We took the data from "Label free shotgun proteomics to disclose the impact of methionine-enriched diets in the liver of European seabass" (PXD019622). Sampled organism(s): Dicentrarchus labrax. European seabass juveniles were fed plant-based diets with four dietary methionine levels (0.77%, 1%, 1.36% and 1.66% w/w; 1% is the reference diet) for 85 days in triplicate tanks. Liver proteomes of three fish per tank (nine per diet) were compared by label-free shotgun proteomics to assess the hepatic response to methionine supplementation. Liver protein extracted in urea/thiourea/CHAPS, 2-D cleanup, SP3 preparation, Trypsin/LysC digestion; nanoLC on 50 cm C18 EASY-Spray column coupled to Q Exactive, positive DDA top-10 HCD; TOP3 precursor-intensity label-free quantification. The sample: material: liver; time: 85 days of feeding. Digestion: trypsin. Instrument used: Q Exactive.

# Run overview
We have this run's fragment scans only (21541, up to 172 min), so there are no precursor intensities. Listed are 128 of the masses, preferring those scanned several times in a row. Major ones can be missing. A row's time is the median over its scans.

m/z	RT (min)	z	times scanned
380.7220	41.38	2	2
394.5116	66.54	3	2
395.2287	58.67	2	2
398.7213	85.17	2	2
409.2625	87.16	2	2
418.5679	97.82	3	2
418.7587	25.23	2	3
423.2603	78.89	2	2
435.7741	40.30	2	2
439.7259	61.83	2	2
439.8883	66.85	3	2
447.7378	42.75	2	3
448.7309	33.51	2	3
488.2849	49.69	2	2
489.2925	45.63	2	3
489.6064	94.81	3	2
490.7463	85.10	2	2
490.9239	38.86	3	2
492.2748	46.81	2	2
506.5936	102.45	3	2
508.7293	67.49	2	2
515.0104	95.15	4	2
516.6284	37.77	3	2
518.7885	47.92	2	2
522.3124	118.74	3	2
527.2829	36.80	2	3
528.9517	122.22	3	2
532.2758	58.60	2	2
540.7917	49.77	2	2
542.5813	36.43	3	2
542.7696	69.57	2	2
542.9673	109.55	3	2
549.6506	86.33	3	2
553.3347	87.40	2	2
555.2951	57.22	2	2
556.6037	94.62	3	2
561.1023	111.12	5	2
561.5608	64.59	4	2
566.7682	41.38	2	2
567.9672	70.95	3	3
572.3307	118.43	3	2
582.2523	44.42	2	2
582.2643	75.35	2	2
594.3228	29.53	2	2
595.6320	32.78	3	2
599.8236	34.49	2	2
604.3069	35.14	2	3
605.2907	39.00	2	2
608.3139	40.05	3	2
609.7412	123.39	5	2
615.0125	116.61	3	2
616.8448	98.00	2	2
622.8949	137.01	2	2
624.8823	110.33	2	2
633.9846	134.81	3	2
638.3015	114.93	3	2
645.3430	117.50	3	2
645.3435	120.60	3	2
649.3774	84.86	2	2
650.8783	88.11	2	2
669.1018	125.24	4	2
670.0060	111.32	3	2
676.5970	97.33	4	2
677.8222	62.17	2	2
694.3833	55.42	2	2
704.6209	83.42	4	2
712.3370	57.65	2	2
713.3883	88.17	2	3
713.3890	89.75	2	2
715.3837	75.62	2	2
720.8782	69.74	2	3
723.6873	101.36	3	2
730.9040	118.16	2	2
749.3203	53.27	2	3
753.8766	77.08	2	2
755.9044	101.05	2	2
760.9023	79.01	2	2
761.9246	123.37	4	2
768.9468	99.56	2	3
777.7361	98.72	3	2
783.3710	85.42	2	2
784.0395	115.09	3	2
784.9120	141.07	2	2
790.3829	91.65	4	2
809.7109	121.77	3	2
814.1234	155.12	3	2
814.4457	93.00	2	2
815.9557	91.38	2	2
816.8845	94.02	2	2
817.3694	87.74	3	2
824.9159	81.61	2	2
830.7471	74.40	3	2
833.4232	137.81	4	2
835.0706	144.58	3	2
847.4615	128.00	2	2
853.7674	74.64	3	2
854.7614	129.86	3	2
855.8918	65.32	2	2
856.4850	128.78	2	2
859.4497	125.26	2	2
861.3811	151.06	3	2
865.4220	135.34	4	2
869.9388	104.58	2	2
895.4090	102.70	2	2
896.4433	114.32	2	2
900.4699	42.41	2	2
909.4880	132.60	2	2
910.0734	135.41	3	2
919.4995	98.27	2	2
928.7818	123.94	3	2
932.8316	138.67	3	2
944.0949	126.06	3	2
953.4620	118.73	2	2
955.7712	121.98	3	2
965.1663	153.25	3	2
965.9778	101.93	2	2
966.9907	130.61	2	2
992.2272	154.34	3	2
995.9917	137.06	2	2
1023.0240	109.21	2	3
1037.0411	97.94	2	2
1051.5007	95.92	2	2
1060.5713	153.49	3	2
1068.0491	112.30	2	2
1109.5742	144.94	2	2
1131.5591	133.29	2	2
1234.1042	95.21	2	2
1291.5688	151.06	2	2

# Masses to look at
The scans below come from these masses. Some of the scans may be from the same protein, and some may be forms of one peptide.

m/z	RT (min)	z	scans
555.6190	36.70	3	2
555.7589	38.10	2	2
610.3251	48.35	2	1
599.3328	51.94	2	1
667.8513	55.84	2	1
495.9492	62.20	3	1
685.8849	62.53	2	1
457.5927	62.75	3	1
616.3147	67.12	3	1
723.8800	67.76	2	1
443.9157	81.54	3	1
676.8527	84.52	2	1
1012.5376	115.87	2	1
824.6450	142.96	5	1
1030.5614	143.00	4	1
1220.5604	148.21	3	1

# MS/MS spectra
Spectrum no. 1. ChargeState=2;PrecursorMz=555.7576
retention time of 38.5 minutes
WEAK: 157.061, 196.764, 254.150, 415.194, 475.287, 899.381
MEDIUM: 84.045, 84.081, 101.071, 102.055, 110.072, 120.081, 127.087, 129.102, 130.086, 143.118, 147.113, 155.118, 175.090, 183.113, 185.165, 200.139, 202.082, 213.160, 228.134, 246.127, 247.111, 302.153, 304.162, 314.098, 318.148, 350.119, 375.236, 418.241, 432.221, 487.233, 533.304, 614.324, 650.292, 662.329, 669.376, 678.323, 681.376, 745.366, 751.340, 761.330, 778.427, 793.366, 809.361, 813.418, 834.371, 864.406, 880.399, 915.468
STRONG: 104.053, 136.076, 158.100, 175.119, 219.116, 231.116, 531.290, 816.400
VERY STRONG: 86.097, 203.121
Sequence: M(+15.99)VAMMVQER 45%; MVAM(+15.99)MVQER 40%; MVAMM(+15.99)VQER 15%
Source protein: Alpha-aminoadipic semialdehyde dehydrogenase (aldh7a1, A0A8P4GDB5)
Fragment ions, taking the likeliest candidate: 104.053 M immonium, 175.119 y1, 219.116 a2, 531.290 y4, 662.329 y5, 864.406 y7, 432.221 y3, 302.153 internal VAM, 247.111 b2, 793.366 y6, 101.071 Q immonium, 318.148 b3, 84.045 E-18 immonium, 304.162 y2, 102.055 E immonium, 183.113 b2-64, 254.150 b3-64, 415.194 y3-17

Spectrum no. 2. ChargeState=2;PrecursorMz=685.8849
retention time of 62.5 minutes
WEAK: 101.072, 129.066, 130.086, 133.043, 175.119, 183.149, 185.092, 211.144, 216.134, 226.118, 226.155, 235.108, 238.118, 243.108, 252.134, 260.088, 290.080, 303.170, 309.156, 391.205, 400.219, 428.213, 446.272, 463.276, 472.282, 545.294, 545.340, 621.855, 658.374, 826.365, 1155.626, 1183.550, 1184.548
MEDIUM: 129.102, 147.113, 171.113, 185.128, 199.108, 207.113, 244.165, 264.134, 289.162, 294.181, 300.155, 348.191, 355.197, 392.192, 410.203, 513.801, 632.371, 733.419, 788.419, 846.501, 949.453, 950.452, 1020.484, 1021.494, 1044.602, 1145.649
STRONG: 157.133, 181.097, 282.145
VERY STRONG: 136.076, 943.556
Sequence: GAPTTPLTSVAVTR 99%
Source protein: Alpha-aminoadipic semialdehyde dehydrogenase (aldh7a1, A0A8P4GDB5)
Fragment ions: 943.556 y9, 282.145 internal PTT-18, 733.419 y7, 410.203 b5-18, 513.801 y10-18^2, 1044.602 y10, 632.371 y6, 1145.649 y11, 300.155 internal PTT, 846.501 y8, 621.855 y12^2, 400.219 a5, 428.213 b5, 175.119 y1, 226.118 b3, 472.282 y9^2, 463.276 y9-18^2, 545.340 y5, 101.072 a2, 129.066 b2, 446.272 y4, 309.156 b4-18

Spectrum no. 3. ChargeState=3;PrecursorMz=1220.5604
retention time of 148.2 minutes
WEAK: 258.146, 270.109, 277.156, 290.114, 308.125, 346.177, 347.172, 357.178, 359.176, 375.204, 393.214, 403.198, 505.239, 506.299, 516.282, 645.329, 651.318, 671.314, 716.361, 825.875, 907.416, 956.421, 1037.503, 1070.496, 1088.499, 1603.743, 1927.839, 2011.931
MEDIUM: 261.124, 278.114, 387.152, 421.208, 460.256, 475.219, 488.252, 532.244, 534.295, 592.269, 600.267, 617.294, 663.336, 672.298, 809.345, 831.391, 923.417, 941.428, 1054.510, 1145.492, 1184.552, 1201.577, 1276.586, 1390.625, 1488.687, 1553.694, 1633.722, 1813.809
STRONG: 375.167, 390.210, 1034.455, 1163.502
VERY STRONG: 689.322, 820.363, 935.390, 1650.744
Sequence: LGSYLEYDLFGTEMLNYPYNLEVDMPSDSQR 99%
Source protein: N-acetyltaurine hydrolase (A0A8C4HB12)
Fragment ions: 689.322 y6, 820.363 y7, 1650.744 y14, 935.390 y8, 1163.502 y10, 1034.455 y9, 390.210 y3, 375.167 internal NYP, 1276.586 y11, 1390.625 y12, 941.428 b8, 488.252 internal LNYP, 617.294 internal PYNLE, 261.124 internal YP, 421.208 b4, 1054.510 b9, 1201.577 b10, 1633.722 y14-17, 672.298 y6-17, 387.152 internal PSDS, 1553.694 y13, 1145.492 y10-18, 923.417 b8-18, 1488.687 b13, 278.114 internal NY, 663.336 b6, 1813.809 y15, 592.269 y5, 534.295 b5, 475.219 internal TEML, 505.239 y4, 290.114 internal GSY-18, 671.314 y6-18, 403.198 b4-18, 716.361 internal PYNLEV, 907.416 y15^2, 357.178 internal NLE, 393.214 a4, 516.282 b5-18, 359.176 internal MLN, 258.146 b3, 506.299 a5, 1927.839 y16, 308.125 internal GSY, 277.156 internal YL, 645.329 b6-18, 825.875 y14^2

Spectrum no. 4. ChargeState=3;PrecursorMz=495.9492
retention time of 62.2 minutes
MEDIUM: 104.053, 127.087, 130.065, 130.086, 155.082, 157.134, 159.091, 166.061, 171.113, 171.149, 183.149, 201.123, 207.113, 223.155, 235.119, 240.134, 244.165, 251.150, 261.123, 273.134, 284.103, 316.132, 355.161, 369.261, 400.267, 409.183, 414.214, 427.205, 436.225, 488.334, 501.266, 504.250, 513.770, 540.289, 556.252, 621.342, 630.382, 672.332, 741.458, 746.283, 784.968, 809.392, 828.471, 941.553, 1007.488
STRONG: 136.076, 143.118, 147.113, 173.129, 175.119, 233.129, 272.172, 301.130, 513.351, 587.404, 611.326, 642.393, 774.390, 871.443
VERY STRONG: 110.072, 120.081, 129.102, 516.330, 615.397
Sequence: RVLFVPYALHDR 99%
Source protein: Alpha-aspartyl dipeptidase (si:dkey-69o16.5, A0A8C4EN86)
Fragment ions: 110.072 H immonium, 120.081 b2-17^2, 516.330 b4, 615.397 b5, 611.326 y5, 175.119 y1, 587.404 a5, 136.076 Y immonium, 774.390 y6, 871.443 y7, 540.289 y4, 427.205 y3, 488.334 a4, 369.261 b3, 436.225 y7^2

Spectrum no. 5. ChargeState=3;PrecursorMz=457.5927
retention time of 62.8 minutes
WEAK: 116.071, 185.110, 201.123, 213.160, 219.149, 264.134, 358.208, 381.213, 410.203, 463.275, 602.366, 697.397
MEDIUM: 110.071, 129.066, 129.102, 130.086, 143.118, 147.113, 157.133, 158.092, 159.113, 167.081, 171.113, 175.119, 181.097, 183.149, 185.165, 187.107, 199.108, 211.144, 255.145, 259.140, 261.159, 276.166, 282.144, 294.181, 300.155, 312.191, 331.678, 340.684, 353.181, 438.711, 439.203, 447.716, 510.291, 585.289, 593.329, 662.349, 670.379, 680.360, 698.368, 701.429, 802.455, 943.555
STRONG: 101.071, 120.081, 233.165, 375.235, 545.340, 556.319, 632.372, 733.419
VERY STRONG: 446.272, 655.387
The same neutral mass as scan 2, at another charge and at about the same time. Recurring here: that scan's b2, y1, y4, y5, y6, y7 and y9.
Sequence: GAPTTPLTSVAVTR 99%
Source protein: Alpha-aminoadipic semialdehyde dehydrogenase (aldh7a1, A0A8P4GDB5)
Fragment ions: 446.272 y4, 375.235 y3, 632.372 y6, 101.071 a2, 545.340 y5, 733.419 y7, 175.119 y1, 129.066 b2, 276.166 y2, 282.144 internal PTT-18, 943.555 y9, 259.140 y2-17, 510.291 internal PTTPL, 294.181 internal TPL-18, 158.092 y1-17, 312.191 internal TPL, 300.155 internal PTT, 410.203 b5-18, 463.275 y9-18^2, 358.208 y3-17

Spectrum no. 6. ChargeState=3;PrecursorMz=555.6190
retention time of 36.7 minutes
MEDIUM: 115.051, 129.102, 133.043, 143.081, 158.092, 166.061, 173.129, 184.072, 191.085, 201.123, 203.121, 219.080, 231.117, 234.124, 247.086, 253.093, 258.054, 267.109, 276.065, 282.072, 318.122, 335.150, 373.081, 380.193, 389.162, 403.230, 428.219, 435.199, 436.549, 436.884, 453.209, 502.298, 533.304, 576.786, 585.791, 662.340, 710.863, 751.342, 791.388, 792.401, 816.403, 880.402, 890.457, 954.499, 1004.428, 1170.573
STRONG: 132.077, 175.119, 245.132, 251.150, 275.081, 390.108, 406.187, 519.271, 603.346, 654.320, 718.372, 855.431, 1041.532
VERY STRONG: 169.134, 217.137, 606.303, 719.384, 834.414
Sequence: LMLHESVHDTVVER 99%
Source protein: Alpha-aminoadipic semialdehyde dehydrogenase (aldh7a1, A0A8P4GDB5)
Fragment ions: 606.303 b5-18, 217.137 a2, 718.372 y6, 175.119 y1, 603.346 y5, 1041.532 y9, 855.431 y7, 251.150 internal LH, 654.320 y11^2, 245.132 b2, 1170.573 y10, 267.109 internal HE, 502.298 y4, 403.230 y3, 380.193 internal LHE, 710.863 y12^2, 428.219 y7^2, 576.786 y10-18^2, 201.123 internal TV, 792.401 b7-18, 158.092 y1-17, 453.209 internal HESV, 585.791 y10^2, 954.499 y8, 253.093 internal HD, 173.129 internal TV-28, 436.884 y11^3 iso1, 436.549 y11^3

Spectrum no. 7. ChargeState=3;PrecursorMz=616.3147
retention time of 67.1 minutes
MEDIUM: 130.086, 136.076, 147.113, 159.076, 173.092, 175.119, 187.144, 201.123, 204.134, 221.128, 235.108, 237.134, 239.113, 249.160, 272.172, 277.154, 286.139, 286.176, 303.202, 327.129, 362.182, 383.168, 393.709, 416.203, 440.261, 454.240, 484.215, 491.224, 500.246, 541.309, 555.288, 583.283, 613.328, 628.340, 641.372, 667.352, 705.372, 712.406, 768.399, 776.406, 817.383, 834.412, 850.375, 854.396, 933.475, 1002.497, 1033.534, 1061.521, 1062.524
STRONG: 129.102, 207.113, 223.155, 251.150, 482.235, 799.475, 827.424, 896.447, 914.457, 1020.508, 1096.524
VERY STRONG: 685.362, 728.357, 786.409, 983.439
Sequence: DERVDLVSFTGSTHVGK 98%
Source protein: Alpha-aminoadipic semialdehyde dehydrogenase (aldh7a1, A0A8P4GDB5)
Fragment ions: 728.357 b6, 685.362 y7, 786.409 y8, 827.424 b7, 896.447 b8-18, 914.457 b8, 207.113 internal SF-28, 1020.508 y10, 129.102 y1-18, 482.235 b4-18, 204.134 y2, 933.475 y9, 147.113 y1, 130.086 y1-17, 440.261 y4, 628.340 y6, 1062.524 b9 iso1, 303.202 y3, 1061.521 b9, 500.246 b4, 235.108 internal SF, 383.168 b3-18, 237.134 internal HV, 1033.534 a9, 159.076 internal TG, 1002.497 y10-18, 541.309 y5, 768.399 y8-18, 393.709 y8^2, 286.176 y3-17, 667.352 y7-18, 239.113 internal TH

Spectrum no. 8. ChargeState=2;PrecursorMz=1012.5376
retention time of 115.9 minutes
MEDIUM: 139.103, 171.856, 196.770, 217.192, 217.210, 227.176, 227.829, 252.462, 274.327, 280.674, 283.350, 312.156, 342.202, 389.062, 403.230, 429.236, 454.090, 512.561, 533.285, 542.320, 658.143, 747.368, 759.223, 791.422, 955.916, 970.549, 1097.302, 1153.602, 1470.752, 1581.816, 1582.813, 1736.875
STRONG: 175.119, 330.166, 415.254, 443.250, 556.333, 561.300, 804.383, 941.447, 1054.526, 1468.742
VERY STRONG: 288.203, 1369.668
Sequence: LTDIIVSEVLHGADGTDIR 99%
Source protein: N-acetyltaurine hydrolase (A0A8C4HB12)
Fragment ions: 288.203 y2, 1369.668 y13, 330.166 b3, 804.383 y8, 561.300 y5, 443.250 b4, 1468.742 y14, 1054.526 y10, 941.447 y9, 415.254 a4, 175.119 y1, 556.333 b5, 1736.875 b17, 1153.602 y11, 1582.813 y15 iso1, 429.236 internal IVSE, 1581.816 y15, 970.549 b9, 747.368 y7, 403.230 y3, 791.422 y15^2, 227.176 internal II, 342.202 internal DII, 312.156 b3-18

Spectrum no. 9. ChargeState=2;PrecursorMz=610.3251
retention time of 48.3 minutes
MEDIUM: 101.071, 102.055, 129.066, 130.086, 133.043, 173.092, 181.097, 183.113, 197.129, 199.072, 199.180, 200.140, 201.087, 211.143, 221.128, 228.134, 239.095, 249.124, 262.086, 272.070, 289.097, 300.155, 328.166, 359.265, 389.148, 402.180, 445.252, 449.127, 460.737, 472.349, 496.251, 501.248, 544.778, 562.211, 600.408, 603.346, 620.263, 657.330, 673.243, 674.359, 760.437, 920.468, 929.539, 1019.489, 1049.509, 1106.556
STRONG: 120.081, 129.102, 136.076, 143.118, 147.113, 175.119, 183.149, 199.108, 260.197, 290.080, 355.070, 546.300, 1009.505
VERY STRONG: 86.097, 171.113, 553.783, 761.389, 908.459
Sequence: IPTFSQTGNVR 99%
Source protein: Lysosome membrane protein 2 (scarb2c, A0A8C4HK37)
Fragment ions: 86.097 L/I immonium, 171.113 internal PT-28, 761.389 y7, 553.783 y10^2, 908.459 y8, 1009.505 y9, 199.108 internal PT, 175.119 y1, 183.149 a2, 120.081 F immonium, 181.097 internal PT-18, 445.252 y4, 211.143 b2, 1106.556 y10, 544.778 y10-18^2, 221.128 internal TF-28, 496.251 y9-18^2, 101.071 Q immonium, 657.330 b6-17, 249.124 internal TF

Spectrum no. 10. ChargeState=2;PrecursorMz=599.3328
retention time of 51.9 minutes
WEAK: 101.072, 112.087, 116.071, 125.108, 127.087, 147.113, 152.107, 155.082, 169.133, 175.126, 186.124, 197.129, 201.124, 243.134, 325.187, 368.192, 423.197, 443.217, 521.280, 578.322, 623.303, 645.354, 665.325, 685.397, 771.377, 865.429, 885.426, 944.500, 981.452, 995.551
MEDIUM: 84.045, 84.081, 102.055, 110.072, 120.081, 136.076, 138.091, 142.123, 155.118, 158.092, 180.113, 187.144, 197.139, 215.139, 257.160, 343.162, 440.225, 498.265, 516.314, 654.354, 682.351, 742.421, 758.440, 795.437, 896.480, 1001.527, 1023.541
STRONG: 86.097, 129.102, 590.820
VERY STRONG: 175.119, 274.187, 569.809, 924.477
Sequence: unidentified

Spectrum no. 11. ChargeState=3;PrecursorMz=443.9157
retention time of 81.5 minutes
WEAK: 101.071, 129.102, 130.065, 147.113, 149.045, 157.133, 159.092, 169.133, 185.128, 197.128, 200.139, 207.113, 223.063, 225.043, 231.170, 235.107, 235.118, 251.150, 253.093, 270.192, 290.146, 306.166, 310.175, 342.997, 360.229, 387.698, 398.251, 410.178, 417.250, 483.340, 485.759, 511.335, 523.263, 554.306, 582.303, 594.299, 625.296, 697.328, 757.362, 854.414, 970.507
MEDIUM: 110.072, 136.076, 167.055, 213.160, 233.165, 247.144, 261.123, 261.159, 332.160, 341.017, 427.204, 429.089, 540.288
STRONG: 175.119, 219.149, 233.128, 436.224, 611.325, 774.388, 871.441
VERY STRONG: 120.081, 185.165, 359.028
Against scan 4, this peptide measures about 156.10 Da lighter. The peaks in common include that scan's y1, y3, y4, y5, y6, y7 and y7^2. Moved by the same mass: that scan's b3 to 213.160 (b2 here), b4 to 360.229 (b3 here).
Sequence: VLFVPYALHDR 99%
Source protein: Alpha-aspartyl dipeptidase (si:dkey-69o16.5, A0A8C4EN86)
Fragment ions: 185.165 a2, 120.081 F immonium, 611.325 y5, 871.441 y7, 233.128 internal PY-28, 219.149 internal FV-28, 774.388 y6, 436.224 y7^2, 175.119 y1, 213.160 b2, 540.288 y4, 261.123 internal PY, 427.204 y3, 233.165 internal LF-28, 332.160 internal PYA, 261.159 internal LF, 136.076 Y immonium, 110.072 H immonium, 247.144 internal FV, 387.698 y6^2, 697.328 internal PYALHD, 290.146 y2, 253.093 internal HD, 410.178 y3-17, 854.414 y7-17, 360.229 b3, 169.133 internal VP-28, 157.133 internal AL-28, 306.166 y5^2, 582.303 internal PYALH, 197.128 internal VP, 594.299 y5-17, 757.362 y6-17, 185.128 internal AL, 970.507 y8, 251.150 internal LH, 235.107 internal YA, 485.759 y8^2, 207.113 internal YA-28, 523.263 y4-17

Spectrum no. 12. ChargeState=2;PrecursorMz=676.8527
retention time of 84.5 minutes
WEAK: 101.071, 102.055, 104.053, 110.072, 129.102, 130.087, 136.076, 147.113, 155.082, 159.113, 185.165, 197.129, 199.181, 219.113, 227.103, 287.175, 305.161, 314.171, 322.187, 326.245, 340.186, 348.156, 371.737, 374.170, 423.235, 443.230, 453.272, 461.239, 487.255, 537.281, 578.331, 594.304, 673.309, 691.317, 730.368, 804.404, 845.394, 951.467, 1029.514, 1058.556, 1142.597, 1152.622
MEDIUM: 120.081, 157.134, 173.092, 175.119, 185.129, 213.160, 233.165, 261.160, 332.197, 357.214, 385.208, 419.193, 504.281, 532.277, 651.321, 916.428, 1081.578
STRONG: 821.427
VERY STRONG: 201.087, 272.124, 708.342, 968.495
Sequence: AEAIFIGGGNTFR 99%
Source protein: Alpha-aspartyl dipeptidase (si:dkey-69o16.5, A0A8C4EN86)
Fragment ions: 708.342 y7, 272.124 b3, 968.495 y9, 201.087 b2, 821.427 y8, 120.081 F immonium, 651.321 y6, 157.134 internal AI-28, 357.214 a4, 233.165 internal IF-28, 173.092 a2, 385.208 b4, 175.119 y1, 1081.578 y10, 261.160 internal IF, 332.197 internal AIF, 532.277 b5, 185.129 internal AI, 504.281 a5, 1152.622 y11, 102.055 E immonium, 691.317 y7-17, 594.304 y5, 461.239 internal EAIF, 314.171 internal EAI, 322.187 y2, 305.161 y2-17, 804.404 y8-17, 537.281 y4, 423.235 y3, 951.467 y9-17

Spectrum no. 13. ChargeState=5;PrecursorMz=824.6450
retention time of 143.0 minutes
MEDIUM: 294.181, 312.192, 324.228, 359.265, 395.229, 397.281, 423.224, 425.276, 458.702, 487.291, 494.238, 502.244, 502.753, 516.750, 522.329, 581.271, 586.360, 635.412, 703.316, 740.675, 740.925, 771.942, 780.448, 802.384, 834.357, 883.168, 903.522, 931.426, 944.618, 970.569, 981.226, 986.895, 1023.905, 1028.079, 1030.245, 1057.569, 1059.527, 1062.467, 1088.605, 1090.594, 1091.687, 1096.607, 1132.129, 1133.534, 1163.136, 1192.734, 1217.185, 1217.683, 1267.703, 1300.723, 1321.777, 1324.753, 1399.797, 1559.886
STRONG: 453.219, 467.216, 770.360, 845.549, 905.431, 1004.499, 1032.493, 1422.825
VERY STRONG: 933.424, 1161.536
Sequence: VMDRPGNYVEPTIITGLAHDAPIVHTETFVPILYVLK 99%
Source protein: Alpha-aminoadipic semialdehyde dehydrogenase (aldh7a1, A0A8P4GDB5)
Fragment ions: 933.424 b8, 1161.536 b10, 845.549 y7, 770.360 b7, 467.216 b8^2, 1032.493 b9, 905.431 a8, 1422.825 y12, 1004.499 a9, 1192.734 y10, 1321.777 y11, 516.750 b9^2, 986.895 y27^3, 312.192 internal PTI, 1133.534 a10, 294.181 internal PTI-18, 1217.683 y22^2 iso1, 1096.607 y19^2, 944.618 y8, 1091.687 y9, 522.329 y4, 359.265 y3, 780.448 y13^2, 502.244 b4, 586.360 internal PILYV, 324.228 internal PIL, 1559.886 y13, 1267.703 y23^2, 635.412 y5, 487.291 internal PILY, 883.168 y24^3, 1132.129 y20^2, 425.276 internal PTII, 581.271 b10^2, 1217.185 y22^2, 458.702 b8-17^2, 1028.079 y18^2, 970.569 y17^2

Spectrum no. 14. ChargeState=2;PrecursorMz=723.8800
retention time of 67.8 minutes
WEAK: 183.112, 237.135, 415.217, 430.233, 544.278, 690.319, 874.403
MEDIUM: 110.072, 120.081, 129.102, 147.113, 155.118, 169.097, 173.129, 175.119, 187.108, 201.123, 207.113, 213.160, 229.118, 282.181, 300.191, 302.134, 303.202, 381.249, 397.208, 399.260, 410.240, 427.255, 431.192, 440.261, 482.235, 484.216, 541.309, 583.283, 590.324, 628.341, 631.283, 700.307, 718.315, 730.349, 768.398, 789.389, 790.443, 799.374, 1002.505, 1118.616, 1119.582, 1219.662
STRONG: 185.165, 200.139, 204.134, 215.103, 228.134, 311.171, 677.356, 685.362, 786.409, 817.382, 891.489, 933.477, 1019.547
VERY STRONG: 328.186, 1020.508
Relative to scan 7, the neutral mass is about 400.18 Da lighter. The peaks in common include that scan's y3, y4, y5, y6, y7, y8, y9 and y10. Shifted by that mass: scan 7's b6 to 328.186 (b3 here), b7 to 427.255 (b4 here).
Sequence: VDLVSFTGSTHVGK 99%
Source protein: Alpha-aminoadipic semialdehyde dehydrogenase (aldh7a1, A0A8P4GDB5)
Fragment ions: 328.186 b3, 1020.508 y10, 215.103 b2, 786.409 y8, 685.362 y7, 933.477 y9, 185.165 internal LV-28, 204.134 y2, 187.108 a2, 440.261 y4, 300.191 a3, 1119.582 y11, 229.118 internal DL, 1002.505 y10-18, 201.123 internal DL-28, 399.260 a4, 303.202 y3, 541.309 y5, 213.160 internal LV, 427.255 b4, 120.081 F immonium, 628.341 y6, 129.102 y1-18, 110.072 H immonium, 147.113 y1, 768.398 y8-18, 237.135 internal HV, 415.217 internal DLVS

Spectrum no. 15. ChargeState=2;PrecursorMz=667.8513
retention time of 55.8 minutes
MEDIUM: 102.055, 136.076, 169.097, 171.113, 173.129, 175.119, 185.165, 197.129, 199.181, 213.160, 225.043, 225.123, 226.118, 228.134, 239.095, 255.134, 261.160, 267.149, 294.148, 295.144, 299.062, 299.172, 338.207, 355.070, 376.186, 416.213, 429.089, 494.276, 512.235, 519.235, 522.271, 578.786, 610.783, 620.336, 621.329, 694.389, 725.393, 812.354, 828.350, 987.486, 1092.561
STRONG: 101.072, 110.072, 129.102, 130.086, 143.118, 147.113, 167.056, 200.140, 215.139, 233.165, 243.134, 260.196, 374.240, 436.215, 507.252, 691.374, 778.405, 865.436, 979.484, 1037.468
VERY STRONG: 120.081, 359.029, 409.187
Sequence: ELLNSSALASSSR 99%
Source protein: Golgin A2 (golga2, A0A8C4DBS6)
Fragment ions: 243.134 b2, 215.139 a2, 865.436 y9, 778.405 y8, 979.484 y10, 507.252 y5, 691.374 y7, 436.215 y4, 620.336 y6, 1092.561 y11, 175.119 y1, 102.055 a1, 225.123 b2-18, 338.207 b3-18

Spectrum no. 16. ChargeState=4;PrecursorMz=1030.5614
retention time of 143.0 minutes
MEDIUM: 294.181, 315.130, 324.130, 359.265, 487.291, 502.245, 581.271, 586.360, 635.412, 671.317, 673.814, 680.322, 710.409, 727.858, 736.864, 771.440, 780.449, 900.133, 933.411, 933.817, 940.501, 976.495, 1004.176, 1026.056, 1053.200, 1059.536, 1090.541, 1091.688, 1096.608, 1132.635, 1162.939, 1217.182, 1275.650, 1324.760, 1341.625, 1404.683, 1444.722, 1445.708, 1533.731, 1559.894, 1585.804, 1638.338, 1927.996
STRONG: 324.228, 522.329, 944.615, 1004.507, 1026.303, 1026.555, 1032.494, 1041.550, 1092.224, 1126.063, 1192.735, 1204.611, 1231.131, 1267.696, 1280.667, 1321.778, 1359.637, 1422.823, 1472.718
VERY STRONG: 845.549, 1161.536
Same neutral mass as scan 13, in a different charge state and at about the same time. Recurring here: scan 13's y10, y11, y12, y13, y13^2, y19^2, y22^2 and y23^2.
Sequence: VMDRPGNYVEPTIITGLAHDAPIVHTETFVPILYVLK 90%
Source protein: Alpha-aminoadipic semialdehyde dehydrogenase (aldh7a1, A0A8P4GDB5)
Fragment ions: 1161.536 b10, 845.549 y7, 1422.823 y12, 1032.494 b9, 1026.555 precursor-17^4 iso1, 1280.667 b24^2, 1321.778 y11, 1192.735 y10, 1092.224 b30^3, 1026.303 precursor-17^4, 1126.063 b21^2, 1472.718 b13, 522.329 y4, 1267.696 y23^2, 1359.637 b12, 324.228 internal PIL, 944.615 y8, 1231.131 b23^2, 1091.688 y9, 586.360 internal PILYV, 1090.541 b20^2, 1096.608 y19^2, 1341.625 b12-18, 487.291 internal PILY, 1927.996 b18, 727.858 b13-18^2, 635.412 y5, 780.449 y13^2, 1585.804 b14, 359.265 y3, 1026.056 precursor-18^4, 736.864 b13^2, 1559.894 y13, 502.245 b4, 671.317 b12-18^2, 1217.182 y22^2, 1444.722 a13, 324.130 internal AHD, 680.322 b12^2, 976.495 b27^3, 581.271 b10^2, 771.440 y13-18^2

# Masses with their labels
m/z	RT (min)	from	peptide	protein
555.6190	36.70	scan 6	LMLHESVHDTVVER	aldh7a1
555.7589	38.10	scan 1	M(+15.99)VAMMVQER (site uncertain)	aldh7a1
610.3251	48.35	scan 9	IPTFSQTGNVR	scarb2c
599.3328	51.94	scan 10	no label	-
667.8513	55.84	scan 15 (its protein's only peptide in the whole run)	ELLNSSALASSSR	golga2 (rests on one peptide)
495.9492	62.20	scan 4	RVLFVPYALHDR	si:dkey-69o16.5
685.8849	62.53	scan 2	GAPTTPLTSVAVTR	aldh7a1
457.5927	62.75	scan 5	GAPTTPLTSVAVTR	aldh7a1
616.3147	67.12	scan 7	DERVDLVSFTGSTHVGK	aldh7a1
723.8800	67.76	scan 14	VDLVSFTGSTHVGK	aldh7a1
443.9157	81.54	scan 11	VLFVPYALHDR	si:dkey-69o16.5
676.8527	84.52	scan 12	AEAIFIGGGNTFR	si:dkey-69o16.5
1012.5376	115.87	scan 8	LTDIIVSEVLHGADGTDIR	N-acetyltaurine hydrolase (A0A8C4HB12)
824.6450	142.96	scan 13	VMDRPGNYVEPTIITGLAHDAPIVHTETFVPILYVLK	aldh7a1
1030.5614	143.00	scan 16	VMDRPGNYVEPTIITGLAHDAPIVHTETFVPILYVLK	aldh7a1
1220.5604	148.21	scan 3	LGSYLEYDLFGTEMLNYPYNLEVDMPSDSQR	N-acetyltaurine hydrolase (A0A8C4HB12)

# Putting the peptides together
- Scans 1, 2, 5, 6, 7, 13, 14 and 16: 6 peptides of Alpha-aminoadipic semialdehyde dehydrogenase (aldh7a1, A0A8P4GDB5). These scans cover residues 222-235, 267-292, 339-352 and 404-440 of its 542 residues.
- Scans 3 and 8: 2 peptides of N-acetyltaurine hydrolase (A0A8C4HB12). These scans cover residues 145-163 and 247-277 of its 317 residues.
- Scans 4, 11 and 12: 3 peptides of Alpha-aspartyl dipeptidase (si:dkey-69o16.5, A0A8C4EN86). These scans cover residues 38-49 and 83-95 of its 240 residues.